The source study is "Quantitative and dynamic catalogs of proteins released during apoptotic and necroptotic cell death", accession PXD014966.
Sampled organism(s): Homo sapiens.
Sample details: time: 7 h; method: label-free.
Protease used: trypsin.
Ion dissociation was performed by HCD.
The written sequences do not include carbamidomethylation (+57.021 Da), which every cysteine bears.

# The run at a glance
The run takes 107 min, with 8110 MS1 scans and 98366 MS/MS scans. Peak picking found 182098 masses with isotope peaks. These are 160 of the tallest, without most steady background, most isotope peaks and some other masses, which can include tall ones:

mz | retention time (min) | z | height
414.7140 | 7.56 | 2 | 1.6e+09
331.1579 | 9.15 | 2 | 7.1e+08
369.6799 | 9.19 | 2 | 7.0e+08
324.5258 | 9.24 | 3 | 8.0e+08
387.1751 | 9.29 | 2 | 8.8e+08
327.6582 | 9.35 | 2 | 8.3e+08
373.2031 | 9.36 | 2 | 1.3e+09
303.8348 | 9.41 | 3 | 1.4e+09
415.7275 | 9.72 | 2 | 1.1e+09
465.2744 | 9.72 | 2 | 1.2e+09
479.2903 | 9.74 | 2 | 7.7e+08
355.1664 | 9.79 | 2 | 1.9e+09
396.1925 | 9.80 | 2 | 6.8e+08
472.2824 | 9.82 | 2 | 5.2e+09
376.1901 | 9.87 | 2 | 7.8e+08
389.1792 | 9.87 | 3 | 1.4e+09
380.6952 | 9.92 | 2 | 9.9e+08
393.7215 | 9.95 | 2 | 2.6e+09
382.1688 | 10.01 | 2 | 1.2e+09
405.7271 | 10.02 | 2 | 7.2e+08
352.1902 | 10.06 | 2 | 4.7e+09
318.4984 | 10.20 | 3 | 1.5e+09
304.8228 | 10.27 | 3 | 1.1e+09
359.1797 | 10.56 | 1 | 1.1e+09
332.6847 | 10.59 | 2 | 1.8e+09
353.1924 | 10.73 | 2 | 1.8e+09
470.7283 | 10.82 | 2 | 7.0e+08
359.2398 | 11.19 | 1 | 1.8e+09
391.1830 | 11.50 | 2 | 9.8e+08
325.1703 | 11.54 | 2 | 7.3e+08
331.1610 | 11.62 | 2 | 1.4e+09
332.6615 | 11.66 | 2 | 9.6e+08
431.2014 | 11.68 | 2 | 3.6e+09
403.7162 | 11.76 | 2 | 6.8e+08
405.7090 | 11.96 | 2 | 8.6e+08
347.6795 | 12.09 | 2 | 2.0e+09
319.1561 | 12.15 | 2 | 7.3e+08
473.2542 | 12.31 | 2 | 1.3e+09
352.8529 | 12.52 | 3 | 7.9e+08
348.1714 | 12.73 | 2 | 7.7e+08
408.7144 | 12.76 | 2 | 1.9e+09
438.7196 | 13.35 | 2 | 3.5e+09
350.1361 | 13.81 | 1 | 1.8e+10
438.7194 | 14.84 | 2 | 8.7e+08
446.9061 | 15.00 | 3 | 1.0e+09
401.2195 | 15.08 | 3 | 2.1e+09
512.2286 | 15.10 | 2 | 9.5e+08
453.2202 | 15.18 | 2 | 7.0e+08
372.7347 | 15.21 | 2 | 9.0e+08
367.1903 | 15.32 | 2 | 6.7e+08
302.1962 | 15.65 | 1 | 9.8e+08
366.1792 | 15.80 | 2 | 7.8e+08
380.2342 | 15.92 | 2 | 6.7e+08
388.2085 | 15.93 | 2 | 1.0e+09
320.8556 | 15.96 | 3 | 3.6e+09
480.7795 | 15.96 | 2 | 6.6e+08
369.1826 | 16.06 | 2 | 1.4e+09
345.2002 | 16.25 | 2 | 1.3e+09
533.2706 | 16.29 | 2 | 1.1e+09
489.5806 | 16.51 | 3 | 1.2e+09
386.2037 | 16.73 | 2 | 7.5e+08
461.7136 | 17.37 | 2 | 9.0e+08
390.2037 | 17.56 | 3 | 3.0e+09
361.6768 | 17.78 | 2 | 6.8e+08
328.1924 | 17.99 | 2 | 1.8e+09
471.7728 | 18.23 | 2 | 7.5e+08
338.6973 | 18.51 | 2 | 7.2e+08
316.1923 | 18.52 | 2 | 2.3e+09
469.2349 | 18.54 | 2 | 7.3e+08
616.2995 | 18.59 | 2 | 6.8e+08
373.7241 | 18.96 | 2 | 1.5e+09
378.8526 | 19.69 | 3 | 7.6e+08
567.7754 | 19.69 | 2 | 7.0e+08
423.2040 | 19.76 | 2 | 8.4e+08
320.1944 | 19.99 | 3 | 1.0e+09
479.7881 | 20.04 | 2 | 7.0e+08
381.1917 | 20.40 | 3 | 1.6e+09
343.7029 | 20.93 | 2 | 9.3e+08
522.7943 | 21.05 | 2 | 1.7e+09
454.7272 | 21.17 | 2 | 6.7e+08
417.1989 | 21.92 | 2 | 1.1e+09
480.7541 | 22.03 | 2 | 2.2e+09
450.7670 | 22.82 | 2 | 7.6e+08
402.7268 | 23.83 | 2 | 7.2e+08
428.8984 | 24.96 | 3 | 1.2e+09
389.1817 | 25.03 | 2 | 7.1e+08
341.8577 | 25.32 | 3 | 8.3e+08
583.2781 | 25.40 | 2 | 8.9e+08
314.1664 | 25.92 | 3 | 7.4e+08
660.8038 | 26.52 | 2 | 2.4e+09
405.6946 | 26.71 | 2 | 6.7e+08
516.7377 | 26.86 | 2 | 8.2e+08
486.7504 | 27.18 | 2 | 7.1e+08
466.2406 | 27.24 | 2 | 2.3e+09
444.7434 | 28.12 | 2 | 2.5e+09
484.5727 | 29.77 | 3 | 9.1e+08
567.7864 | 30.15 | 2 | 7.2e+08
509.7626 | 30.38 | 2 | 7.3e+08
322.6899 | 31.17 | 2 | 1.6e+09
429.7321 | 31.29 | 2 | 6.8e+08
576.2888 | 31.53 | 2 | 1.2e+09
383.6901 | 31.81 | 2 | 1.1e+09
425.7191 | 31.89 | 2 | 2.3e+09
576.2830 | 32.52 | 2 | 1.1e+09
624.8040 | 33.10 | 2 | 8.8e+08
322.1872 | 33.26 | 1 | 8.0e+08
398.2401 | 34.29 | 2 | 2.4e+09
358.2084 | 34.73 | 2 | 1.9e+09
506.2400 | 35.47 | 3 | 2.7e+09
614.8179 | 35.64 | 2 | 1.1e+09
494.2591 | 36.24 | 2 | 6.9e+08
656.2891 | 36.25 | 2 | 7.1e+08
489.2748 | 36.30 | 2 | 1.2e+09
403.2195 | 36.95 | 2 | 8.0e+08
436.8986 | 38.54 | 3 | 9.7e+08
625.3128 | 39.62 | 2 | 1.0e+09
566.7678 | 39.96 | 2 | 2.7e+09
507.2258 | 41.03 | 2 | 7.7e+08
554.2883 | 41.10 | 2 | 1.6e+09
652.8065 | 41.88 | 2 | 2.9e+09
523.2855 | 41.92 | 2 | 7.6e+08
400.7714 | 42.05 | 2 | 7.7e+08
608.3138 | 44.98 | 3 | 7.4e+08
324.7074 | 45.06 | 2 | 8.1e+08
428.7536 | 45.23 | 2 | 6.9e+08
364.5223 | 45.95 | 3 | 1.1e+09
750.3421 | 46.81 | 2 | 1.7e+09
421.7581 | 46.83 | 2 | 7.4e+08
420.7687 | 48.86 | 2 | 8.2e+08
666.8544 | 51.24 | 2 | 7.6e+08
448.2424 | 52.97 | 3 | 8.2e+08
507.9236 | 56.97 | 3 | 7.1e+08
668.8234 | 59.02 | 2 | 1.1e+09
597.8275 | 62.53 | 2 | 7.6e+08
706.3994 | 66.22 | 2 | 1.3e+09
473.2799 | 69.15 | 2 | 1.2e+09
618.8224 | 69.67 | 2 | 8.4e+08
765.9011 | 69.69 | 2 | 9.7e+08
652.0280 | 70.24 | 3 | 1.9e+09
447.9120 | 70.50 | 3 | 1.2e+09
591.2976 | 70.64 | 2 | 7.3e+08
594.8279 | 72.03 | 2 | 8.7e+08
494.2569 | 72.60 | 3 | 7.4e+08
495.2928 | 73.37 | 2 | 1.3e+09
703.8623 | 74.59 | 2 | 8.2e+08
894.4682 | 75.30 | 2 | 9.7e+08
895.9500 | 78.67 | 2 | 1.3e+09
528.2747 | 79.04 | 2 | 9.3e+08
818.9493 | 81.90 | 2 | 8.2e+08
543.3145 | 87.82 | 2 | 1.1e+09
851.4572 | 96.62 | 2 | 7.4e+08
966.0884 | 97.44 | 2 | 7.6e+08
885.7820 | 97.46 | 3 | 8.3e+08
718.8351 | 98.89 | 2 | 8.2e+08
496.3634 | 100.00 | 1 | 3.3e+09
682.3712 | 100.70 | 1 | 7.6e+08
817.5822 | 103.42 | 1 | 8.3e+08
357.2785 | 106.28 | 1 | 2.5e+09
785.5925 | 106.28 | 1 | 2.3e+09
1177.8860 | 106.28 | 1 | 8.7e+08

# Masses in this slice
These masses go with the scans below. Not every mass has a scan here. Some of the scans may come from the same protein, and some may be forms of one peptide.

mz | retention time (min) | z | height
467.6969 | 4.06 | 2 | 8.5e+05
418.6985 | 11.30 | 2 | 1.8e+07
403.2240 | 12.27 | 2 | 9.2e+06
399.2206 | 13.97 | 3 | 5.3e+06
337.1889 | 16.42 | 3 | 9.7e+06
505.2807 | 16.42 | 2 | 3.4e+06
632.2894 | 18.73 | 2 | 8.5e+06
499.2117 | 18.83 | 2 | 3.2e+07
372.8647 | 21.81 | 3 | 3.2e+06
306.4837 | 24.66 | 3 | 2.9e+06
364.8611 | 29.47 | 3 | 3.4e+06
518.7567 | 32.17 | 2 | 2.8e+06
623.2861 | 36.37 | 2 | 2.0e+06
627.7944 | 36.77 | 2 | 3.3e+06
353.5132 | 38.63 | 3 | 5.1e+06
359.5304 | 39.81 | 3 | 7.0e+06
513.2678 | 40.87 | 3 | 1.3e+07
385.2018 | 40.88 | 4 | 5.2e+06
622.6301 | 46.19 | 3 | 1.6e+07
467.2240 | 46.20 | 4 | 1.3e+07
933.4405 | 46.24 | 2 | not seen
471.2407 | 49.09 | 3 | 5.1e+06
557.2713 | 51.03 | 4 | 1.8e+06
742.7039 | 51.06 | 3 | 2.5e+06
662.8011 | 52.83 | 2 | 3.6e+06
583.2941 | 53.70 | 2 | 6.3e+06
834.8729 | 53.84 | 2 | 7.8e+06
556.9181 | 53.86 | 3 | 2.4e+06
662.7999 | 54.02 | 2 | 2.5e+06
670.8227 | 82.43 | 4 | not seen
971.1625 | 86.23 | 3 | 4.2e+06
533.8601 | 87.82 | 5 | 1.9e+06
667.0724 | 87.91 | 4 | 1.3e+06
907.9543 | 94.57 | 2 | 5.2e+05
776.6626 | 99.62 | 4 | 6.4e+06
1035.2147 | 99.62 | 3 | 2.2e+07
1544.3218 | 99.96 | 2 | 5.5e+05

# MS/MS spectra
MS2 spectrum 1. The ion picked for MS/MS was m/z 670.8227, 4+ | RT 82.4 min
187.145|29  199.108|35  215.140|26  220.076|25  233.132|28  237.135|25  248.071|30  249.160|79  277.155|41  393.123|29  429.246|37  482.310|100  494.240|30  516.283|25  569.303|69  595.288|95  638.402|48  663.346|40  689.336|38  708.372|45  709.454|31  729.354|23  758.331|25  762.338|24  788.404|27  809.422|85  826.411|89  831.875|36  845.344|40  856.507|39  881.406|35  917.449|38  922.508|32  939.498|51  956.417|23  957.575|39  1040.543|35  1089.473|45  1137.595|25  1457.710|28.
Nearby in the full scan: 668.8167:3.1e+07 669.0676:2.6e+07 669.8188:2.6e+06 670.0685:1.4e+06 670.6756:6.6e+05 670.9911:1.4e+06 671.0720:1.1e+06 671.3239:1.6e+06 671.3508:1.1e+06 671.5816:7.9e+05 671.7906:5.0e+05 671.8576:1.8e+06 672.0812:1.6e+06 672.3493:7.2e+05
Peptide: M(ox)LM(ox)GLDLLVFAHDHVGHGQSEGER (uncertain, 60%)
Peak assignments: a2 = 233.132, y14++ = 758.331, y7 = 762.338, y15++ = 831.875, y16++ = 881.406, y9 = 956.417
Probably co-isolated: GFPTIYFSPANK (2+), giving y4 = 429.246, b5 = 516.283, y6 = 663.346, b7 = 826.411, y8 = 939.498, y9 = 1040.543, y10 = 1137.595

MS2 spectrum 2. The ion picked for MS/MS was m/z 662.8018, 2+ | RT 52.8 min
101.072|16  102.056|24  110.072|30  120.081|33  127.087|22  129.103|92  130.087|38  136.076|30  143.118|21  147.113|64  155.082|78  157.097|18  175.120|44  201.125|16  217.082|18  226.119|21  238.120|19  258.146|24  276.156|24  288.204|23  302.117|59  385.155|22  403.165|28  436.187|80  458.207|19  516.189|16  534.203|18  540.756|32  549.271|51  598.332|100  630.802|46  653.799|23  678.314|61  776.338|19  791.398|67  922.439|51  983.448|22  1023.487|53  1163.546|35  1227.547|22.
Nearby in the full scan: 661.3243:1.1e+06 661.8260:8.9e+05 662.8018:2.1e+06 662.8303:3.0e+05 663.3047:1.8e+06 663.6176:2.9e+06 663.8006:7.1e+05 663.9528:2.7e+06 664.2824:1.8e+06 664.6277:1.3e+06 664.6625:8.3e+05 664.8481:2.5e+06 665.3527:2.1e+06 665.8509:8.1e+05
Peptide: PGM(ox)TMIEICEK (secure, 99%)
Peak assignments: Imm-E = 102.056, a2 = 127.087, y1-H2O = 129.103, y1-NH3 = 130.087, y1 = 147.113, b2 = 155.082, b3-CH4SO = 238.120, y2-H2O = 258.146, y2 = 276.156, b3 = 302.117, b4-H2O = 385.155, b4 = 403.165, y3 = 436.187, b5 = 534.203, y4 = 549.271, prec-CH4SO++ = 630.802, prec-H2O++ = 653.799, y5 = 678.314, b7 = 776.338, y6 = 791.398, y7 = 922.439, y8 = 1023.487, y10-CH4SO = 1163.546, y10 = 1227.547

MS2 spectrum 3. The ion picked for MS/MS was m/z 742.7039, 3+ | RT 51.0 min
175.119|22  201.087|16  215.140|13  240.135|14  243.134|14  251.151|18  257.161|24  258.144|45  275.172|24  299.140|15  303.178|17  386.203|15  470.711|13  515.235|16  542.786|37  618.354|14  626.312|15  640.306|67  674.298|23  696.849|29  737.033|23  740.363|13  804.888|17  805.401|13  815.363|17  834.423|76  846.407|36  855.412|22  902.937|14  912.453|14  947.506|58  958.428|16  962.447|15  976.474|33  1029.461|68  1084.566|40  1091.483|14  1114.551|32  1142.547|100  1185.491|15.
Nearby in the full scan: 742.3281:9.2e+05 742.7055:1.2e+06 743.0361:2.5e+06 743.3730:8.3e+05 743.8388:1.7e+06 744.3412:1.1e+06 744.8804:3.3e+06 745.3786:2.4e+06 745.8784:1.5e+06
Peptide: ERQEEQSAAIHISETLEQK (secure, 99%)
Peak assignments: internal TL = 215.140, internal LE = 243.134, internal IH = 251.151, y2-H2O = 257.161, y2-NH3 = 258.144, y2 = 275.172, y3-H2O = 386.203, b8-H2O++ = 470.711, b9++ = 515.235, y9++ = 542.786, b11++ = 640.306, b12++ = 696.849, prec-NH3+++ = 737.033, b13++ = 740.363, b14++ = 804.888, y7 = 834.423, b15-H2O++ = 846.407, b15++ = 855.412, y8 = 947.506, b8 = 958.428, b17++ = 976.474, b9 = 1029.461, y9 = 1084.566, a10 = 1114.551, b10 = 1142.547

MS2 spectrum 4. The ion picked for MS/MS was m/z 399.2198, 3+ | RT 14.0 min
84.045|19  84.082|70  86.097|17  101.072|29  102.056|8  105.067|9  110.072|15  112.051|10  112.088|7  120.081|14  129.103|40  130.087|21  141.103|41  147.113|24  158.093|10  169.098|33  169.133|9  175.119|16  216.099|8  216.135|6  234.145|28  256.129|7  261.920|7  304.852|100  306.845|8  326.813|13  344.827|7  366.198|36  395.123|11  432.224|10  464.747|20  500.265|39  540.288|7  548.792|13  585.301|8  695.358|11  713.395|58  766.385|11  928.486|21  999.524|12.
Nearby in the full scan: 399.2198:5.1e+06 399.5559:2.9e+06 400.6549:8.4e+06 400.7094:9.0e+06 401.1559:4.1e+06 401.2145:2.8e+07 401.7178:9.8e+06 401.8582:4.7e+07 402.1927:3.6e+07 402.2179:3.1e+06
Peptide: VPASQPRPESK (secure, 99%)
Peak assignments: Imm-E-H2O = 84.045, Imm-K-NH3 = 84.082, Imm-Q = 101.072, Imm-E = 102.056, Imm-R-NH3 = 112.088, y1-H2O = 129.103, y1-NH3 = 130.087, y1 = 147.113, a2 = 169.133, y2-H2O = 216.135, y2 = 234.145, internal PAS = 256.129, y10+++ = 366.198, y8++ = 464.747, y9++ = 500.265, y10++ = 548.792, y6 = 713.395, y8 = 928.486, y9 = 999.524

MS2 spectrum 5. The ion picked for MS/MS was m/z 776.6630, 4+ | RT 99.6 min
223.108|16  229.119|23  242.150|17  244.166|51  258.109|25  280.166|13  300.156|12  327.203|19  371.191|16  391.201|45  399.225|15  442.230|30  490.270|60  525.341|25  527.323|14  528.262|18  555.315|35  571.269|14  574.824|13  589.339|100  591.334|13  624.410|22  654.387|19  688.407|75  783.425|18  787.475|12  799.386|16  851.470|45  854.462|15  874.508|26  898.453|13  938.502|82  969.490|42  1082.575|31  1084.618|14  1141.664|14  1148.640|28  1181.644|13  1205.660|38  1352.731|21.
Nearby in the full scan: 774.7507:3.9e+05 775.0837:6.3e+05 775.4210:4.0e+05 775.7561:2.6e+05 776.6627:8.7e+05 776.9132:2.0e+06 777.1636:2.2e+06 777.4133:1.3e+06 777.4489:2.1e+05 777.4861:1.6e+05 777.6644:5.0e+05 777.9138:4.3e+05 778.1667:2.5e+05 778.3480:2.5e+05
Peptide: GLIDGVVEADLVEALQEFGPISYVVVM(ox)PK (secure, 99%)
Peak assignments: internal ID = 229.119, internal LQ = 242.150, y2 = 244.166, internal QE = 258.109, internal VEA = 300.156, y3-CH4SO = 327.203, internal LQE = 371.191, y3 = 391.201, b4 = 399.225, internal EALQ = 442.230, y4 = 490.270, y5-CH4SO = 525.341, a6 = 527.323, b6 = 555.315, y10++ = 574.824, y5 = 589.339, y6-CH4SO = 624.410, b7 = 654.387, y6 = 688.407, b8 = 783.425, y7-CH4SO = 787.475, y7 = 851.470, b9 = 854.462, y8-CH4SO = 874.508, y8 = 938.502, b10 = 969.490, b11 = 1082.575, y11-CH4SO = 1141.664, y10 = 1148.640, b12 = 1181.644, y11 = 1205.660, y12 = 1352.731

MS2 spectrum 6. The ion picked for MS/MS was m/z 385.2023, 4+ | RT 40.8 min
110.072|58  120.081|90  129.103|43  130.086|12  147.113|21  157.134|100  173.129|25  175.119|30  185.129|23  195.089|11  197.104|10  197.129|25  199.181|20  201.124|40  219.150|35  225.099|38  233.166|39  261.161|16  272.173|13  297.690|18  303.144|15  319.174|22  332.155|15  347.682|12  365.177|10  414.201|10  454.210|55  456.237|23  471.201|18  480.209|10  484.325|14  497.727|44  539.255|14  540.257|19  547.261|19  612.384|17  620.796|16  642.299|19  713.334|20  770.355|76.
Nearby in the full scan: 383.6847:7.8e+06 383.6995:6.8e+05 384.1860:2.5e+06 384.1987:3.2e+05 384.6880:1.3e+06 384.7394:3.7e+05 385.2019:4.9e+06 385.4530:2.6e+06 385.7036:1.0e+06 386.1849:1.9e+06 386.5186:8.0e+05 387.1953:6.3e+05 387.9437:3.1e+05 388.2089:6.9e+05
Peptide: ALIFVSHGAGEHSGR (secure, 99%)
Peak assignments: Imm-H = 110.072, Imm-F = 120.081, a2 = 157.134, y1 = 175.119, b2 = 185.129, internal HG = 195.089, internal SH-CO = 197.104, internal SH = 225.099, internal IF-CO = 233.166, internal IF = 261.161, y9+++ = 303.144, y3 = 319.174, y10+++ = 332.155, y11+++ = 365.177, y12+++ = 414.201, y9++ = 454.210, y4 = 456.237, y10++ = 497.727, y11++ = 547.261, y12++ = 620.796, y6 = 642.299, y7 = 713.334, y8 = 770.355

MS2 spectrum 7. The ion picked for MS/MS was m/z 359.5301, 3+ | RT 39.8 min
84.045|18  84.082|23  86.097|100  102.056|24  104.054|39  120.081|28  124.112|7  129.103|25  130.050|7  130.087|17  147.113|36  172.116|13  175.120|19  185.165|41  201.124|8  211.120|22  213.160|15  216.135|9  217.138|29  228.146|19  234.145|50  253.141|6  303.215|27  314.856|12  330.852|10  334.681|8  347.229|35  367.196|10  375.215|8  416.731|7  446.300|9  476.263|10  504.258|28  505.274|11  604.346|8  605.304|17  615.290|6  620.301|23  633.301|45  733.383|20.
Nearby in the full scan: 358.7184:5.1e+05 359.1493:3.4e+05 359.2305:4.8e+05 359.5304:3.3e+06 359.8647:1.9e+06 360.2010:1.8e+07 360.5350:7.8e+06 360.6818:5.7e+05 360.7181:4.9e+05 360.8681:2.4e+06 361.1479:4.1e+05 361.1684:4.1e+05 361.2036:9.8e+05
Peptide: MLVLDSDKR (secure, 99%)
Peak assignments: Imm-K-NH3 = 84.082, Imm-L/I = 86.097, Imm-M = 104.054, y1 = 175.120, a2 = 217.138, y4++ = 253.141, y2 = 303.215, y6++ = 367.196, y7++ = 416.731, y4 = 505.274, y5 = 620.301, y6 = 733.383
Probably co-isolated: ARFEEVLSK (3+), giving y1 = 147.113, b2 = 228.146, y2 = 234.145, y3 = 347.229, b3 = 375.215, y4 = 446.300, b4 = 504.258, b5 = 633.301

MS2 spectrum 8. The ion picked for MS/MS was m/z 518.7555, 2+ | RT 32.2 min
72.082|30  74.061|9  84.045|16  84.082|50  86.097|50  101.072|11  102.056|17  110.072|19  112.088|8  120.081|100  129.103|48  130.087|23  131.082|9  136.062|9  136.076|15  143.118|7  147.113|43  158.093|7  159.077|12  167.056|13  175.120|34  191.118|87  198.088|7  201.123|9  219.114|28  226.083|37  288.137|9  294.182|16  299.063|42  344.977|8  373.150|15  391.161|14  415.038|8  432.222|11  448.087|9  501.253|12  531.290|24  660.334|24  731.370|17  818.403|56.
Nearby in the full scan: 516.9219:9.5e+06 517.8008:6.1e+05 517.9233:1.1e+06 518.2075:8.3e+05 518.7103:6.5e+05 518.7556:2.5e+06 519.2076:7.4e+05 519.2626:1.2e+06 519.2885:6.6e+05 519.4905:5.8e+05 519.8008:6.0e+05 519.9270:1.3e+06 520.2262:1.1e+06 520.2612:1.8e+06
Peptide: AFSAEVQER (secure, 99%)
Peak assignments: Imm-V = 72.082, Imm-E-H2O = 84.045, Imm-Q = 101.072, Imm-E = 102.056, Imm-R-NH3 = 112.088, Imm-F = 120.081, internal SA-CO = 131.082, y1-NH3 = 158.093, internal SA = 159.077, y1 = 175.120, a2 = 191.118, b2 = 219.114, b3-H2O = 288.137, y3 = 432.222, y4 = 531.290, y5 = 660.334, y6 = 731.370, y7 = 818.403

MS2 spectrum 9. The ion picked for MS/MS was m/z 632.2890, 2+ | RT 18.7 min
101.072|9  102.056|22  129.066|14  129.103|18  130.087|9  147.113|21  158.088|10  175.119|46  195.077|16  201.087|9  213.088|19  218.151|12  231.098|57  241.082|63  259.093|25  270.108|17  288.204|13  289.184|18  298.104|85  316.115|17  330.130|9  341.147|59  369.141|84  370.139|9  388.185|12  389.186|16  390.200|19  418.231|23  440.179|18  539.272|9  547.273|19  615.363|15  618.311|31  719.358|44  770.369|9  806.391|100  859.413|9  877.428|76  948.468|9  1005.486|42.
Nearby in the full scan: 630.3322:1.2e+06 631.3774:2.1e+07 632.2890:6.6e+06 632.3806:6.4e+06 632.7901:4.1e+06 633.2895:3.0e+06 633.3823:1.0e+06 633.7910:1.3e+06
Peptide: EEGAASTAEEAAK (secure, 99%)
Peak assignments: internal GA-CO = 101.072, a1 = 102.056, internal GA = 129.066, y1-H2O = 129.103, y1-NH3 = 130.087, y1 = 147.113, internal AE = 201.087, y2 = 218.151, a2 = 231.098, b2-H2O = 241.082, b2 = 259.093, b3-H2O = 298.104, b3 = 316.115, internal AEE = 330.130, b4-H2O = 369.141, y4 = 418.231, b5-H2O = 440.179, y5 = 547.273, y6 = 618.311, y7 = 719.358, y8 = 806.391, y9-H2O = 859.413, y9 = 877.428, y10 = 948.468, y11 = 1005.486

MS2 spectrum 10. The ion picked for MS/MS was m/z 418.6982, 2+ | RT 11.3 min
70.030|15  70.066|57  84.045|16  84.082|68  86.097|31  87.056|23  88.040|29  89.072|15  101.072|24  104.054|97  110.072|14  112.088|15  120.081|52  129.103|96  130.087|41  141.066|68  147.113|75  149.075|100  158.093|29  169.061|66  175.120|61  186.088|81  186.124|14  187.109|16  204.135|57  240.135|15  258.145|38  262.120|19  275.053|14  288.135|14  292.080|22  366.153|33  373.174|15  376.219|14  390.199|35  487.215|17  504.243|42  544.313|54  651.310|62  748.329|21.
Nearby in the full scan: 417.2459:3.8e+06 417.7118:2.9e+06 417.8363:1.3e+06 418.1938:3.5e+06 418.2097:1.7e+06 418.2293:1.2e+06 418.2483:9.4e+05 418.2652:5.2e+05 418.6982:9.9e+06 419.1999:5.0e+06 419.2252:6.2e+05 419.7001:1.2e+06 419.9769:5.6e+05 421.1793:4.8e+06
Peptide: ANFNNEK (secure, 99%)
Peak assignments: Imm-E-H2O = 84.045, Imm-K-NH3 = 84.082, Imm-N = 87.056, Imm-F = 120.081, y1-H2O = 129.103, y1-NH3 = 130.087, y1 = 147.113, a2 = 158.093, b2-NH3 = 169.061, b2 = 186.088, y2-H2O = 258.145, y3-NH3 = 373.174, y3 = 390.199, y4-NH3 = 487.215, y4 = 504.243, y5 = 651.310, y6-NH3 = 748.329

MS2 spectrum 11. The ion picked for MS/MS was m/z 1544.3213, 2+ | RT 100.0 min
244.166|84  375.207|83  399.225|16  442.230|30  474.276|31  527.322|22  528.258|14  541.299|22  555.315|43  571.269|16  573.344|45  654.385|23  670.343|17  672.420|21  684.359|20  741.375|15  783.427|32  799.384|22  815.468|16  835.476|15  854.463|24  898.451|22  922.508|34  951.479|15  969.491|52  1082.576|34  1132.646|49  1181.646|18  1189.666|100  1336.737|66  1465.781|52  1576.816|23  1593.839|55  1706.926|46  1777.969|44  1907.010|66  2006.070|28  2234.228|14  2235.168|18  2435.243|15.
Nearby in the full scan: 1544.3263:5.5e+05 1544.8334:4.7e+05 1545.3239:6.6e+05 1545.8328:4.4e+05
Relative to scan 5, this peptide measures about 15.99 Da lighter. The peaks in common include scan 5's b6, b7, b8, b9, b10, b11, b12 and y2. Moved by the same mass: that scan's y3 to 375.207, y4 to 474.276, y5 to 573.344, y6 to 672.420, y7 to 835.476.
Peptide: GLIDGVVEADLVEALQEFGPISYVVVMPK (secure, 99%)
Peak assignments: y2 = 244.166, y3 = 375.207, b4 = 399.225, internal EALQ = 442.230, y4 = 474.276, a6 = 527.322, b6 = 555.315, y5 = 573.344, b7 = 654.385, y6 = 672.420, b8 = 783.427, y7 = 835.476, b9 = 854.463, y8 = 922.508, b10-H2O = 951.479, b10 = 969.491, b11 = 1082.576, y10 = 1132.646, b12 = 1181.646, y11 = 1189.666, y12 = 1336.737, y13 = 1465.781, y14-NH3 = 1576.816, y14 = 1593.839, y15 = 1706.926, y16 = 1777.969, y17 = 1907.010, y18 = 2006.070, b22-H2O = 2235.168

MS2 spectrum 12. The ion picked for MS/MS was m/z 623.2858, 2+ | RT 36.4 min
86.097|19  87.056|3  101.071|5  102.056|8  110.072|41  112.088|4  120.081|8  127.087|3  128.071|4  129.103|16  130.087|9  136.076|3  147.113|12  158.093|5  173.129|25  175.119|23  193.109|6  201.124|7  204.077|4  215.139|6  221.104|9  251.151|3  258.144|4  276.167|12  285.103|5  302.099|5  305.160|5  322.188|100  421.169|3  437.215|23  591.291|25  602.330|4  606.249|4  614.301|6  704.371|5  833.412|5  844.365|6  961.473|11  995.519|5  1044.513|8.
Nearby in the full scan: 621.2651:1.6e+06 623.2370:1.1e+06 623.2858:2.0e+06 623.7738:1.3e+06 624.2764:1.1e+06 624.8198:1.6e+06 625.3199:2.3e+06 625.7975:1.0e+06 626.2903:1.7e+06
Peptide: HM(ox)QEWLETR (secure, 98%)
Peak assignments: Imm-L/I = 86.097, Imm-Q = 101.071, Imm-E = 102.056, Imm-H = 110.072, Imm-R-NH3 = 112.088, y1-NH3 = 158.093, y1 = 175.119, b2-CH4SO = 221.104, y2 = 276.167, b2 = 285.103, prec-CH4SO++ = 591.291, y5 = 704.371, y6 = 833.412, y7 = 961.473, y8-CH4SO = 1044.513

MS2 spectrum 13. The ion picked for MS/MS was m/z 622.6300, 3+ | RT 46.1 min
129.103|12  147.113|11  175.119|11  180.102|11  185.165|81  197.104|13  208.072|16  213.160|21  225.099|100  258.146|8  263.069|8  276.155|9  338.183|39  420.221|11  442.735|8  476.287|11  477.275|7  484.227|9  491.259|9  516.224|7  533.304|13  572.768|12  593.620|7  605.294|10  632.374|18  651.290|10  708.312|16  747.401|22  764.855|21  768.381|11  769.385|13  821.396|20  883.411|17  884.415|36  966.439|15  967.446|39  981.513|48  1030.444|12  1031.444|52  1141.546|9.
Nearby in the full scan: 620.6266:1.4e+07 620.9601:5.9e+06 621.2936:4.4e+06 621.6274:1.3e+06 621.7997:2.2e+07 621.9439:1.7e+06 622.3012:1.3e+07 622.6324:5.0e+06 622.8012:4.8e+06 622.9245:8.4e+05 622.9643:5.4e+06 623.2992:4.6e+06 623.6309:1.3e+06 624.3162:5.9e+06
Peptide: SHLLNCCPHDVLSGTR (secure, 99%)
Peak assignments: y1 = 175.119, internal VL-CO = 185.165, a2 = 197.104, internal VL = 213.160, b2 = 225.099, internal LSG = 258.146, b3 = 338.183, y4 = 420.221, y8++ = 442.735, y9++ = 491.259, y5 = 533.304, y15+++ = 593.620, y6 = 632.374, y11++ = 651.290, y12++ = 708.312, y7 = 747.401, y13++ = 764.855, y14++ = 821.396, y9 = 981.513, y10 = 1141.546

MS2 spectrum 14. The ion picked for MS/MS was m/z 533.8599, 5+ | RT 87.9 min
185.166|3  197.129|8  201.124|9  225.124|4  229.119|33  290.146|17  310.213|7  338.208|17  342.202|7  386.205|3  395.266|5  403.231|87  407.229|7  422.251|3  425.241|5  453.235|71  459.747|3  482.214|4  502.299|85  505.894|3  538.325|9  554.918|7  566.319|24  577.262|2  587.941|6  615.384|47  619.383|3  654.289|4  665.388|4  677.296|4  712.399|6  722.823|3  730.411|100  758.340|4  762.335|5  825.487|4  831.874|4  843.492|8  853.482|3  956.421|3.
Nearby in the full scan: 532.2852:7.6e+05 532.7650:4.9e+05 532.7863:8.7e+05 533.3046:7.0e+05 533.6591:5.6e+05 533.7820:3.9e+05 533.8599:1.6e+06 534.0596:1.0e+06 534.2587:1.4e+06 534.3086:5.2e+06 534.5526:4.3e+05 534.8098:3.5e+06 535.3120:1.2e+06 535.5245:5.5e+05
Peptide: MLM(ox)GLDLLVFAHDHVGHGQSEGER at M+1 (uncertain, 55%); M(ox)LMGLDLLVFAHDHVGHGQSEGER at M+1 (outside chance, 35%)
Peak assignments (top candidate): y13+++ = 482.214, y14+++ = 505.894, y15+++ = 554.918, y5 = 577.262, y16+++ = 587.941, y12++ = 654.289, b6 = 677.296, y13++ = 722.823, y14++ = 758.340, y7 = 762.335, y15++ = 831.874, y9 = 956.421

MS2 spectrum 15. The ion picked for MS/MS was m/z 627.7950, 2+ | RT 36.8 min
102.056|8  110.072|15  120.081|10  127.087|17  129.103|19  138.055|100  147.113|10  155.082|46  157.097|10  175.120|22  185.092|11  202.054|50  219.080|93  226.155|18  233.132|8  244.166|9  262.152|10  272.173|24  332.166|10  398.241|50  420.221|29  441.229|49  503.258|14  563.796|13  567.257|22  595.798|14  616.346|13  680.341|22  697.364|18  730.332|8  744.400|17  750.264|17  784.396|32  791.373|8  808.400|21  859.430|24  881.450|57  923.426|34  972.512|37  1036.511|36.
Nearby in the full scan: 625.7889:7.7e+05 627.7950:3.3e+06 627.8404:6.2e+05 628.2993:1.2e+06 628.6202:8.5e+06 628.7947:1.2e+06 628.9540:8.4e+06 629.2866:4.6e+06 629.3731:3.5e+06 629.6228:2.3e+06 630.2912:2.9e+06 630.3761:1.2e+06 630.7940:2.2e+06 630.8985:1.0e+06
Peptide: AM(ox)LDQLM(ox)GTSR (secure, 99%)
Peak assignments: b2-CH4SO = 155.082, y1 = 175.120, b2 = 219.080, y2 = 262.152, b3 = 332.166, y4 = 420.221, y5-CH4SO = 503.258, y5 = 567.257, prec-CH4SO++ = 595.798, y6-CH4SO = 616.346, y6 = 680.341, y7-CH4SO = 744.400, y7-NH3 = 791.373, y7 = 808.400, y8-CH4SO = 859.430, y8 = 923.426, y9-CH4SO = 972.512, y9 = 1036.511
Probably co-isolated: M(ox)EEESGAPGVPSGNGAPGPK (3+), giving y1 = 147.113, y2 = 244.166, y4 = 398.241, y8 = 697.364, b7 = 750.264, y9 = 784.396, y10 = 881.450

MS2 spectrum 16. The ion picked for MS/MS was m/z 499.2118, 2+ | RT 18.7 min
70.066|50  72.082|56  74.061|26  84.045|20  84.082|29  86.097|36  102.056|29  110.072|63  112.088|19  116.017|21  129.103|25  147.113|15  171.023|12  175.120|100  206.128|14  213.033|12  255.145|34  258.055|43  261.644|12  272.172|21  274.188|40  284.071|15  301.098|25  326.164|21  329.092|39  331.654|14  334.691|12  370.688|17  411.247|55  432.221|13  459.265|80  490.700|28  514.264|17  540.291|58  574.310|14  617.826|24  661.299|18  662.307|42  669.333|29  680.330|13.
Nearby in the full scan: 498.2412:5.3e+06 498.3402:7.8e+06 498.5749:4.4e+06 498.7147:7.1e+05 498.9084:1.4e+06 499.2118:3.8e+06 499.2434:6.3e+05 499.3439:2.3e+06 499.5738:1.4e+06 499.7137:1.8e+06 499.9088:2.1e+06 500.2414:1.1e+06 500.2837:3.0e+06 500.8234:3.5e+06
Peptide: no peptide assigned

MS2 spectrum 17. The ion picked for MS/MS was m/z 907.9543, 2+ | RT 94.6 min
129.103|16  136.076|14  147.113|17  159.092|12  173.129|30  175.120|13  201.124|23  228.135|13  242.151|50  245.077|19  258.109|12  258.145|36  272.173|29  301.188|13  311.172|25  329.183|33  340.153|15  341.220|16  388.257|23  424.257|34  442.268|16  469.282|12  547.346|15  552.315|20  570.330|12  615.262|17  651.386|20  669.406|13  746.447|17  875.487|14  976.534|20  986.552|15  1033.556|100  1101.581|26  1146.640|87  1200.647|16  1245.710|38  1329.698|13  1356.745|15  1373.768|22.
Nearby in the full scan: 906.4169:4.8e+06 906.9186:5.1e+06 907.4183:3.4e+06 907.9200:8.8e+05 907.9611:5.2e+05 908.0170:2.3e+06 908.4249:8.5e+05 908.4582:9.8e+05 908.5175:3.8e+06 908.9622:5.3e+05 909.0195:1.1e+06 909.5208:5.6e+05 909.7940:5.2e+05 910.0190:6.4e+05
Peptide: EDLQEVDGEIEAVLQK (probable, 90%)
Peak assignments: y1-H2O = 129.103, y1 = 147.113, b2 = 245.077, y2-NH3 = 258.145, b3-H2O = 340.153, internal VLQ = 341.220, y3 = 388.257, b5 = 615.262, y9 = 986.552, y10 = 1101.581, y11 = 1200.647, y12 = 1329.698

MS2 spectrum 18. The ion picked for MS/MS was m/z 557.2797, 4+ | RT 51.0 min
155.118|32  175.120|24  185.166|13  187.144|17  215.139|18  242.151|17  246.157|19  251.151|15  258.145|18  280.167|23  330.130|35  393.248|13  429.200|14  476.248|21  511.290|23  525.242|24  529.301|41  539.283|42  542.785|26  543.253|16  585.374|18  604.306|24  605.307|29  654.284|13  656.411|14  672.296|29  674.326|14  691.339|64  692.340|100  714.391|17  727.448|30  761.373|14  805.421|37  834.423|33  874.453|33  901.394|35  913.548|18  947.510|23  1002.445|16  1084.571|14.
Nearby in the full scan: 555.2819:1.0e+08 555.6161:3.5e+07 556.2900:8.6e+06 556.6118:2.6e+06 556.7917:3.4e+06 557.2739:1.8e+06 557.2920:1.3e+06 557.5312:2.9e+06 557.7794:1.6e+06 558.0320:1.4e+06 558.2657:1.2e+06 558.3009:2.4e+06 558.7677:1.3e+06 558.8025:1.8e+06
The same neutral mass as scan 3, at another charge and at about the same time. Recurring here: scan 3's y7, y8, y9 and y9++.
Peptide: ERQEEQSAAIHISETLEQK (probable, 90%)
Peak assignments: y2-NH3 = 258.145, b4-H2O = 525.242, y9++ = 542.785, b4 = 543.253, b5-H2O = 654.284, b5 = 672.296, y7 = 834.423, y8 = 947.510, y9 = 1084.571

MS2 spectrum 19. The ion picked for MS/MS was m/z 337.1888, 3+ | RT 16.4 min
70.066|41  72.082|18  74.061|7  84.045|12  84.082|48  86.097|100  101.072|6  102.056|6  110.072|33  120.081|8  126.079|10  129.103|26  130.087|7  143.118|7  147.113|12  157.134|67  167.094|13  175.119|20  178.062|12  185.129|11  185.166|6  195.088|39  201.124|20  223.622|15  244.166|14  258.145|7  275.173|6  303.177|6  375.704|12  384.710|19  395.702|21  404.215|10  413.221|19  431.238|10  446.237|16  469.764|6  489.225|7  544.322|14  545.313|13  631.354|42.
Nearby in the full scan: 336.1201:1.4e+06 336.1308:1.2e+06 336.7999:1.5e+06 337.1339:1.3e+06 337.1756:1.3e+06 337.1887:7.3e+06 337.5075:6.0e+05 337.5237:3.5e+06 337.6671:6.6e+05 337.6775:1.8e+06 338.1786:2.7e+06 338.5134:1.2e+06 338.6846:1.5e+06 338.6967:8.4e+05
Peptide: ALGHSIQQR (secure, 99%)
Peak assignments: Imm-Q-NH3 = 84.045, Imm-L/I = 86.097, Imm-Q = 101.072, Imm-H = 110.072, a2 = 157.134, internal GH-CO = 167.094, y1 = 175.119, b2 = 185.129, internal GH = 195.088, internal SI = 201.124, y2 = 303.177, y6-H2O++ = 375.704, y6++ = 384.710, y7-H2O++ = 404.215, y7++ = 413.221, y3 = 431.238, y8++ = 469.764, y4 = 544.322, y5 = 631.354

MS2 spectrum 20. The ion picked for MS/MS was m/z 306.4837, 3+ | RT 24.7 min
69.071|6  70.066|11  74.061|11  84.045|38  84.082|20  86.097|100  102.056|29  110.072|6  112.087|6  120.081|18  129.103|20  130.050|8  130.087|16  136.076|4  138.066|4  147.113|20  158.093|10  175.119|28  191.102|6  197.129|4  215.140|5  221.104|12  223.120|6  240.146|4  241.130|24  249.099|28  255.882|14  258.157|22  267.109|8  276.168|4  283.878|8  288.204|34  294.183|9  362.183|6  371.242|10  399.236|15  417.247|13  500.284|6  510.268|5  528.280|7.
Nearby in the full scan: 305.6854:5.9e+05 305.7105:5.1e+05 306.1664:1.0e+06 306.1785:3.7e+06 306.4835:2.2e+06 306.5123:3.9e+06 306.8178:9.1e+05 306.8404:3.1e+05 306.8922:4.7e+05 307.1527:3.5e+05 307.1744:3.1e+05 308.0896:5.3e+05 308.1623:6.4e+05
Peptide: EHIEDFK (favoured, 70%)
Peak assignments: y1++ = 74.061, Imm-E-H2O = 84.045, Imm-K-NH3 = 84.082, Imm-L/I = 86.097, a1 = 102.056, Imm-H = 110.072, Imm-F = 120.081, y1-H2O = 129.103, y1-NH3 = 130.087, y1 = 147.113, b2-H2O = 249.099, b2 = 267.109, y2-H2O = 276.168, y2 = 294.183, b3-H2O = 362.183

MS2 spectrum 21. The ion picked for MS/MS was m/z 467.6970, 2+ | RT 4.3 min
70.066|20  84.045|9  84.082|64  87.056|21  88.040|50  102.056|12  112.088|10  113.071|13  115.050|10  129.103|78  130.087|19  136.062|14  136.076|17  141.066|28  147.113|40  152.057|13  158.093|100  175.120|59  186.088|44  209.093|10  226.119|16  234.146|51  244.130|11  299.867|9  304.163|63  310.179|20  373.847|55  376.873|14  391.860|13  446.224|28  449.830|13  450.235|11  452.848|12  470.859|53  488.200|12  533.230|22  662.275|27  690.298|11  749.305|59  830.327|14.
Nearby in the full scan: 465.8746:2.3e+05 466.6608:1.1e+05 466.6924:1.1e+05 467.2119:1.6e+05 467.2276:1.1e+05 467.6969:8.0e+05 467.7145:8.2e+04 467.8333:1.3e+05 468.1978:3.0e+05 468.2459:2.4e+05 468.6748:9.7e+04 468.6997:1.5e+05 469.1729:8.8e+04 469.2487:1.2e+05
Peptide: NASENDER (secure, 99%)
Peak assignments: Imm-E-H2O = 84.045, a1 = 87.056, Imm-D = 88.040, Imm-E = 102.056, Imm-R-NH3 = 112.088, a2 = 158.093, y1 = 175.120, b2 = 186.088, y2 = 304.163, y4 = 533.230, y5 = 662.275, y6 = 749.305

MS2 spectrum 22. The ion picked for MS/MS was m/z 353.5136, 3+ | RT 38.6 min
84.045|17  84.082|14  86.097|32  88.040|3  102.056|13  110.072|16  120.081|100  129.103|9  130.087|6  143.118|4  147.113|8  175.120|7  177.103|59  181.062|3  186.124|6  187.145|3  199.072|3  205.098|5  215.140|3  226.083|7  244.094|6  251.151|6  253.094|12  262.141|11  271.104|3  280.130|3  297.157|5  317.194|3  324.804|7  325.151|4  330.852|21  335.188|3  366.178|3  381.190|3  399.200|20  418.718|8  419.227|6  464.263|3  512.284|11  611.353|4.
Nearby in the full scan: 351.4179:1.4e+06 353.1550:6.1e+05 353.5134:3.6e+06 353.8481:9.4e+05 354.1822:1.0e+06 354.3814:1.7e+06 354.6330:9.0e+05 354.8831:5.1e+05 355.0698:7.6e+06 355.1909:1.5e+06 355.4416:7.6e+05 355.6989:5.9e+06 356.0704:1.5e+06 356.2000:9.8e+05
Peptide: GFENVIHDK (secure, 99%)
Peak assignments: Imm-E-H2O = 84.045, Imm-K-NH3 = 84.082, Imm-L/I = 86.097, Imm-D = 88.040, Imm-E = 102.056, Imm-H = 110.072, Imm-F = 120.081, y1-H2O = 129.103, y1-NH3 = 130.087, y1 = 147.113, a2 = 177.103, b2 = 205.098, internal EN-H2O = 226.083, internal EN = 244.094, internal IH = 251.151, internal HD = 253.094, y2 = 262.141, internal IHD = 366.178, y3-H2O = 381.190, y3 = 399.200, y7-H2O++ = 418.718, internal NVIH = 464.263, y4 = 512.284, y5 = 611.353

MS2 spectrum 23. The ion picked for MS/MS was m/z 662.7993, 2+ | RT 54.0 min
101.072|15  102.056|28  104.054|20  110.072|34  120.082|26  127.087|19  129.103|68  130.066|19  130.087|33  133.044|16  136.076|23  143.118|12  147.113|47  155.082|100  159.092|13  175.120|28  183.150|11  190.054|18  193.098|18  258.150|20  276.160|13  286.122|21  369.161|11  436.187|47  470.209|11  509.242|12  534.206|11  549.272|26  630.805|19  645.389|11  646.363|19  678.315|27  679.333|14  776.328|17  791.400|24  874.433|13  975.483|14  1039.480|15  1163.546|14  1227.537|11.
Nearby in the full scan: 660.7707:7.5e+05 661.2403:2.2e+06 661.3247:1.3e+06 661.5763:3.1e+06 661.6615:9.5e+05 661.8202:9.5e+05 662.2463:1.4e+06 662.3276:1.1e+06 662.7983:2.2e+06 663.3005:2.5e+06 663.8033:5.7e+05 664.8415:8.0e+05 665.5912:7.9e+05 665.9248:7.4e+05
Same precursor as scan 2. A modification may sit on another residue here, which would move the fragments between the two sites. Recurring here: scan 2's b7, y1, y2, y3, y4, y5, y6 and y10.
Peptide: PGMTM(ox)IEICEK (secure, 99%)
Peak assignments: Imm-E = 102.056, Imm-M = 104.054, a2 = 127.087, y1-H2O = 129.103, y1-NH3 = 130.087, Imm-C(cam) = 133.044, y1 = 147.113, b2 = 155.082, y2 = 276.160, b3 = 286.122, b4-H2O = 369.161, y3 = 436.187, b5-CH4SO = 470.209, b5 = 534.206, y4 = 549.272, prec-CH4SO++ = 630.805, y5 = 678.315, b7 = 776.328, y6 = 791.400, y7-CH4SO = 874.433, y8-CH4SO = 975.483, y8 = 1039.480, y10-CH4SO = 1163.546, y10 = 1227.537

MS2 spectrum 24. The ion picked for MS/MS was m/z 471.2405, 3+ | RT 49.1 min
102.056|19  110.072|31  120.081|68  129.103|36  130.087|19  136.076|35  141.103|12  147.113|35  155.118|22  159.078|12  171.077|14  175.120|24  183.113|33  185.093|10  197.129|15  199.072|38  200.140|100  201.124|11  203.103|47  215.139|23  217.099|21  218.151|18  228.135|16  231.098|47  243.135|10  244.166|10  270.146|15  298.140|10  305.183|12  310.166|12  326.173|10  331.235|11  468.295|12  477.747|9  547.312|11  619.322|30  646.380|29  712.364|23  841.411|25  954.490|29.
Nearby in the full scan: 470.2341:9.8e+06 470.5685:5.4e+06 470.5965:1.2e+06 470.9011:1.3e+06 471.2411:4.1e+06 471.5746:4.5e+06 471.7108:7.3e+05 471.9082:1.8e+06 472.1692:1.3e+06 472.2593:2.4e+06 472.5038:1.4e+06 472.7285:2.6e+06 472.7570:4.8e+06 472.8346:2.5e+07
Peptide: NLTELEDEHLAK (secure, 99%)
Peak assignments: Imm-E = 102.056, Imm-H = 110.072, y1-H2O = 129.103, y1-NH3 = 130.087, y1 = 147.113, a2 = 200.140, y2-NH3 = 201.124, y2 = 218.151, b2 = 228.135, y3 = 331.235, y4 = 468.295, y8++ = 477.747, y6 = 712.364, y7 = 841.411, y8 = 954.490

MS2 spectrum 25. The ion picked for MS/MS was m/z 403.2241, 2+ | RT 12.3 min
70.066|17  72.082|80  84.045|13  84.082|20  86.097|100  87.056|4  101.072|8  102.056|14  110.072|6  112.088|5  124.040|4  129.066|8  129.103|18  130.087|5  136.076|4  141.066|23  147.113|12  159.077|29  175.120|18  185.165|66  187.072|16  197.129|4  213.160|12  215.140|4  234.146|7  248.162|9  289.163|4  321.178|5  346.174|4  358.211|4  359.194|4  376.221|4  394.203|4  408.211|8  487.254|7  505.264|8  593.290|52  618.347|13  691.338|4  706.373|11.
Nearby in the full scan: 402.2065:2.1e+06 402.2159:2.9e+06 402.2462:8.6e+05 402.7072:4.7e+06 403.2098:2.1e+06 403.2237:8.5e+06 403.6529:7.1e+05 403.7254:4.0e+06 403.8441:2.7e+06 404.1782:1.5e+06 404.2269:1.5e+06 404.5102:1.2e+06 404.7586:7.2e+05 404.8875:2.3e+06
Peptide: VLGQSSSK (secure, 99%)
Peak assignments: Imm-V = 72.082, Imm-Q-NH3 = 84.045, Imm-K-NH3 = 84.082, Imm-L/I = 86.097, Imm-Q = 101.072, y1-H2O = 129.103, y1-NH3 = 130.087, y1 = 147.113, a2 = 185.165, b2 = 213.160, y2 = 234.146, y3 = 321.178, y4 = 408.211, y6 = 593.290, y7 = 706.373

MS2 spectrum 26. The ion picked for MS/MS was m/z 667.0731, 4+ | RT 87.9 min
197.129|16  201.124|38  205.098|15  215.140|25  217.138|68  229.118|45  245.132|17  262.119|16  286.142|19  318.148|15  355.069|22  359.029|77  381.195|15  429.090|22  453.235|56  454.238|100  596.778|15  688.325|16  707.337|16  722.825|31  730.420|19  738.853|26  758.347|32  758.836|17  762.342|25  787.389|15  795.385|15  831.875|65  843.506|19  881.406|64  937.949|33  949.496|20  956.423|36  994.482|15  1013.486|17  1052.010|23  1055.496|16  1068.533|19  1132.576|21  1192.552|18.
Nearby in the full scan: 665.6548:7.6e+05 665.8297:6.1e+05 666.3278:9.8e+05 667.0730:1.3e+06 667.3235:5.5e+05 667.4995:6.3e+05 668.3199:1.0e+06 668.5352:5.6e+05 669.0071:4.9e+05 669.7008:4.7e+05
Peptide: MLM(ox)GLDLLVFAHDHVGHGQSEGER at M+1 (probable, 90%); M(ox)LMGLDLLVFAHDHVGHGQSEGER at M+1 (outside chance, 5%)
Peak assignments (top candidate): a2 = 217.138, b2 = 245.132, internal GLD = 286.142, internal LM(ox)G = 318.148, y11++ = 596.778, y13++ = 722.825, y14++ = 758.347, y7 = 762.342, y15++ = 831.875, y16++ = 881.406, y17++ = 937.949, y9 = 956.423, y18++ = 994.482, y19++ = 1052.010, y10 = 1055.496, y11 = 1192.552

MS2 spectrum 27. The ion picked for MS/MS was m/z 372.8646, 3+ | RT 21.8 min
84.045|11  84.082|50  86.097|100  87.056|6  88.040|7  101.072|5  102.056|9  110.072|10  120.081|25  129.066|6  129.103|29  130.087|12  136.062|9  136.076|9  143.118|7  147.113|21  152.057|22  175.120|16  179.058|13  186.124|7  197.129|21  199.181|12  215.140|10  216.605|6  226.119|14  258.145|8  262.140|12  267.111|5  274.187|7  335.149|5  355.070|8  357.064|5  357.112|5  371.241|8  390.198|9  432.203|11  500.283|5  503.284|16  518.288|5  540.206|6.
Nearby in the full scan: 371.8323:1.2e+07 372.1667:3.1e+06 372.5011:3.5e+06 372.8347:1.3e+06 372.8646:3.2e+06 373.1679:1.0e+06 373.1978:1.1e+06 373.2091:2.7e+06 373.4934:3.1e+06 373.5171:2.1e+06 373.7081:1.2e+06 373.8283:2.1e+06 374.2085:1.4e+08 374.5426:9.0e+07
Peptide: KQPYDNPVR (probable, 90%)
Peak assignments: Imm-Q-NH3 = 84.045, Imm-K-NH3 = 84.082, Imm-N = 87.056, Imm-D = 88.040, Imm-Q = 101.072, Imm-Y = 136.076, y1 = 175.120, y3++ = 186.124, y2 = 274.187, y3 = 371.241

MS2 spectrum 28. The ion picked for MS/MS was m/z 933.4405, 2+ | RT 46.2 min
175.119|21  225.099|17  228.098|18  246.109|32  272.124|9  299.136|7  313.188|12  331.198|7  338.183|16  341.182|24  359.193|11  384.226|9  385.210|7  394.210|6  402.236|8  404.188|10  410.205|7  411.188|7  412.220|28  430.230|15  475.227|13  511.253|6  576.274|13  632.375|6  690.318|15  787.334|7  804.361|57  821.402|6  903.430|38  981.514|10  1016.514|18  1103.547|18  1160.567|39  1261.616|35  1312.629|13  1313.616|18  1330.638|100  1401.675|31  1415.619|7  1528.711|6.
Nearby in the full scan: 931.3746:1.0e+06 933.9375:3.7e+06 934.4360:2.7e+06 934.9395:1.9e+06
Same neutral mass as scan 13, at another charge and at about the same time. Recurring here: that scan's b2, b3, y1, y6, y9 and y14++.
Peptide: SHLLNCCPHDVLSGTR (probable, 90%)
Peak assignments: y1 = 175.119, b2 = 225.099, b3 = 338.183, y6 = 632.375, y14++ = 821.402, y9 = 981.514, y12 = 1415.619, y13 = 1528.711

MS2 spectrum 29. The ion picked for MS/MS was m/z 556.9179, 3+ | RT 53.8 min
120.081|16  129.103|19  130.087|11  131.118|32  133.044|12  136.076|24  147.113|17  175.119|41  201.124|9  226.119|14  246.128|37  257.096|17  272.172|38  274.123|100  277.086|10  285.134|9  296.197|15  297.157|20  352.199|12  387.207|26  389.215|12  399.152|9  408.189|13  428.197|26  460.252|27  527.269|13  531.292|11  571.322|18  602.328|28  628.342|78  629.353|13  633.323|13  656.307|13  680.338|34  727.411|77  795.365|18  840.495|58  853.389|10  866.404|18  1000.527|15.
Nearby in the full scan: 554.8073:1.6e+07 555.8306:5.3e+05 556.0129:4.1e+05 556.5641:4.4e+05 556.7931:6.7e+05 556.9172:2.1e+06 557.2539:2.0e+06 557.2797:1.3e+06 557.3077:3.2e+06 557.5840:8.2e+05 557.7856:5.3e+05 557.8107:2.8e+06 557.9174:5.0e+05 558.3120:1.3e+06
Peptide: PGAAMVEM(ox)ADGYAVDR (secure, 99%)
Peak assignments: Imm-Y = 136.076, y1 = 175.119, b3 = 226.119, internal AAM = 274.123, b4 = 297.157, y3 = 389.215, b5 = 428.197, y4 = 460.252, b6 = 527.269, b7 = 656.307, y6 = 680.338, y7 = 795.365, y8 = 866.404

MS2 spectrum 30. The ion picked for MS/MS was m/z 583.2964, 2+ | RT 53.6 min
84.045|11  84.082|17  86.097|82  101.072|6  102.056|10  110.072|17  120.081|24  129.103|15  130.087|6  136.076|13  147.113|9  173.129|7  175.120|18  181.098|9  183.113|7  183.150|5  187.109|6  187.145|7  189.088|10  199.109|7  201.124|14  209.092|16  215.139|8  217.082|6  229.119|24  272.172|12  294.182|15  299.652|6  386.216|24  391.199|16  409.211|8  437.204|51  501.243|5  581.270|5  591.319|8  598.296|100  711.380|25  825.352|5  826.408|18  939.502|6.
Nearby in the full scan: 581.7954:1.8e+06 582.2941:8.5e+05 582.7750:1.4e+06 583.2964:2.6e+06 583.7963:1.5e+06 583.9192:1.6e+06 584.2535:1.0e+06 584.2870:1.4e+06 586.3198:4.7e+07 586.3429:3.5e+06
Peptide: EPLDLPDNPR (secure, 99%)
Peak assignments: Imm-E-H2O = 84.045, Imm-L/I = 86.097, a1 = 102.056, y1 = 175.120, a2 = 199.109, internal LD-CO = 201.124, b2-H2O = 209.092, internal LD = 229.119, y2 = 272.172, y5++ = 299.652, y3 = 386.216, b4-H2O = 437.204, y4 = 501.243, y5-NH3 = 581.270, y5 = 598.296, y6 = 711.380, y7 = 826.408

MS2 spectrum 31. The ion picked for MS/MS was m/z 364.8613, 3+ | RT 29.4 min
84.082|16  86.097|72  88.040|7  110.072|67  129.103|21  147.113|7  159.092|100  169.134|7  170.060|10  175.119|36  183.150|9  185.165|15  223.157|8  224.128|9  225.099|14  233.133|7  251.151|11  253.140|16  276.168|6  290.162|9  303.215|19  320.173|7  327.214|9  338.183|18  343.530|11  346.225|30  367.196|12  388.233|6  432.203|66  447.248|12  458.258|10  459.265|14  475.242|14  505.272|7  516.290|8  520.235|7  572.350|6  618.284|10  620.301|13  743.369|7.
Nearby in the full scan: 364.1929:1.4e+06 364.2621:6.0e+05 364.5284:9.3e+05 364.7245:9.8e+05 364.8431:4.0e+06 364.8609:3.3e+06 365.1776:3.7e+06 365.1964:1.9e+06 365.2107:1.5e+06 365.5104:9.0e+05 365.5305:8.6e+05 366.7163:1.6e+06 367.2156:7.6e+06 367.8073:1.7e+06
Against scan 7, this peptide measures about 15.99 Da heavier. The peaks in common include that scan's y1, y2, y4, y4++, y5 and y6++.
Peptide: M(ox)LVLDSDKR (secure, 99%)
Peak assignments: Imm-K-NH3 = 84.082, Imm-L/I = 86.097, Imm-D = 88.040, y1 = 175.119, a2 = 233.133, y4++ = 253.140, y2 = 303.215, prec-CH4SO+++ = 343.530, y6++ = 367.196, y4 = 505.272, y5 = 620.301
Probably co-isolated: HSIHWPCR (3+), giving b2 = 225.099, b3 = 338.183, y3 = 432.203, b4 = 475.242, y4 = 618.284

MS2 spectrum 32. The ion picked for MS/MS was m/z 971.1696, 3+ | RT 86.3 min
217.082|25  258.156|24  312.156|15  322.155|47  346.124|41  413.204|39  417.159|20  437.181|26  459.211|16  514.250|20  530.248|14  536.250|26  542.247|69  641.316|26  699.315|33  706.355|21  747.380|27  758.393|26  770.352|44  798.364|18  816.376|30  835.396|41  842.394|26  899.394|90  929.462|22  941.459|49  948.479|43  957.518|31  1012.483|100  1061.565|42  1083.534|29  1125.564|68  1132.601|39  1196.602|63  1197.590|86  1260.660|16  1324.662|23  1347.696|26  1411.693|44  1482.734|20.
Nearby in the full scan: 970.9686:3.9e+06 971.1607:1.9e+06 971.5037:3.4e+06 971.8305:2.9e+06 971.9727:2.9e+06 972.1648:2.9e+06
Peptide: KPSEEEAAVAAGGPPGGPQVNPIPVTDEVV (uncertain, 60%)
Peak assignments: internal SEE = 346.124, internal PVTD = 413.204, internal PVTDE = 542.247, internal PVTDEV = 641.316, y7 = 758.393, b8 = 842.394, b9 = 941.459, b10 = 1012.483, b11 = 1083.534, b13 = 1197.590
Probably co-isolated: LSEEASQALIEAYVDM(ox)R (2+), giving y2 = 322.155, y3 = 437.181, b4 = 459.211, b5 = 530.248, y4 = 536.250, y5 = 699.315, y6 = 770.352, b8 = 816.376, y7 = 899.394, b9 = 929.462, y9 = 1125.564, y10 = 1196.602, y11 = 1324.662, y12 = 1411.693, y13 = 1482.734

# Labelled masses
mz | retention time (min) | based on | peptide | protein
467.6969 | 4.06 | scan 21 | NASENDER | ADNP
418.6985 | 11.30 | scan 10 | ANFNNEK | ACYP1
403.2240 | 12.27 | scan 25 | VLGQSSSK | ADNP
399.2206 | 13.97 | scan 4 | VPASQPRPESK | G3BP1
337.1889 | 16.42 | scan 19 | ALGHSIQQR | CCDC51
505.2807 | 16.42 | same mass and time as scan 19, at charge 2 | ALGHSIQQR | CCDC51
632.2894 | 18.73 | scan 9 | EEGAASTAEEAAK | METAP2
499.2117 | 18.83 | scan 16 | no label | -
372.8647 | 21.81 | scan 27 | KQPYDNPVR | TM9SF4
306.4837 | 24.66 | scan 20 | EHIEDFK (uncertain) | ADNP, if the peptide is right
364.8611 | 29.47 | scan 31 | M(ox)LVLDSDKR | MAPK14
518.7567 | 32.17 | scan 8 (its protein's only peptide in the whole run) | AFSAEVQER | ARHGEF40 (rests on one peptide)
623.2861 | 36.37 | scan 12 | HM(ox)QEWLETR | ACYP1
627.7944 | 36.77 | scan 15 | AM(ox)LDQLM(ox)GTSR | LUC7L2
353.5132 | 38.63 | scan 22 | GFENVIHDK | SP100
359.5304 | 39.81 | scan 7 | MLVLDSDKR | MAPK14
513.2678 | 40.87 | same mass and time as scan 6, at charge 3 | ALIFVSHGAGEHSGR | MGLL
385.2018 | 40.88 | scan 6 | ALIFVSHGAGEHSGR | MGLL
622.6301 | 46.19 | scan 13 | SHLLNCCPHDVLSGTR | LUC7L2
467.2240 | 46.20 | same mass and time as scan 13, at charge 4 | SHLLNCCPHDVLSGTR | LUC7L2
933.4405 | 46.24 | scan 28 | SHLLNCCPHDVLSGTR | LUC7L2
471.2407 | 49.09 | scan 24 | NLTELEDEHLAK | NVL
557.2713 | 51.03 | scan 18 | ERQEEQSAAIHISETLEQK | EPB41L3
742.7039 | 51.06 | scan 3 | ERQEEQSAAIHISETLEQK | EPB41L3
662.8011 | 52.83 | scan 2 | PGM(ox)TMIEICEK | METAP2
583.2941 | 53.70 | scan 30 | EPLDLPDNPR | CHMP7
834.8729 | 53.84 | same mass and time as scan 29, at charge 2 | PGAAMVEM(ox)ADGYAVDR | HNRNPL
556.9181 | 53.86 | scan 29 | PGAAMVEM(ox)ADGYAVDR | HNRNPL
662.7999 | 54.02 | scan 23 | PGMTM(ox)IEICEK | METAP2
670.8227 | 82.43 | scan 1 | M(ox)LM(ox)GLDLLVFAHDHVGHGQSEGER (uncertain) | MGLL, if the peptide is right
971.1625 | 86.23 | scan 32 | KPSEEEAAVAAGGPPGGPQVNPIPVTDEVV (uncertain) | CYBA, if the peptide is right
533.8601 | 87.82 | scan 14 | MLM(ox)GLDLLVFAHDHVGHGQSEGER at M+1 (site uncertain) | MGLL
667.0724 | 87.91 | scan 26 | MLM(ox)GLDLLVFAHDHVGHGQSEGER at M+1 (site uncertain) | MGLL
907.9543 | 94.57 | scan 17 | EDLQEVDGEIEAVLQK | NVL
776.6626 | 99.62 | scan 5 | GLIDGVVEADLVEALQEFGPISYVVVM(ox)PK | HNRNPL
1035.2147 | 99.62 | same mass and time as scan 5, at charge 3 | GLIDGVVEADLVEALQEFGPISYVVVM(ox)PK | HNRNPL
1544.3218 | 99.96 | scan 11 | GLIDGVVEADLVEALQEFGPISYVVVMPK | HNRNPL

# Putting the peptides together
- Scans 2, 9 and 23: 2 peptides of Methionine aminopeptidase 2 (METAP2, P50579). These scans cover residues 24-36 and 189-199 of its 478 residues.
- Scans 5, 11 and 29: 2 peptides of Heterogeneous nuclear ribonucleoprotein L (HNRNPL, P14866). These scans cover residues 108-136 and 419-434 of its 589 residues.
- Scans 6, 14 and 26: 2 peptides of Monoglyceride lipase (MGLL, Q99685). These scans cover residues 43-57 and 64-87 of its 303 residues. Scan 1 may belong here too.
- Scans 10 and 12: 2 peptides of Acylphosphatase-1 (ACYP1, P07311). These scans cover residues 61-69 and 79-85 of its 99 residues.
- Scans 13, 15 and 28: 2 peptides of Putative RNA-binding protein Luc7-like 2 (LUC7L2, Q9Y383). These scans cover residues 9-19 and 38-53 of its 392 residues.
- Scans 17 and 24: 2 peptides of Nuclear valosin-containing protein-like (NVL, O15381). These scans cover residues 74-85 and 233-248 of its 856 residues.
- Scans 21 and 25: 2 peptides of Activity-dependent neuroprotector homeobox protein (ADNP, Q9H2P0). These scans cover residues 420-427 and 1049-1056 of its 1102 residues. Scan 20 may belong here too.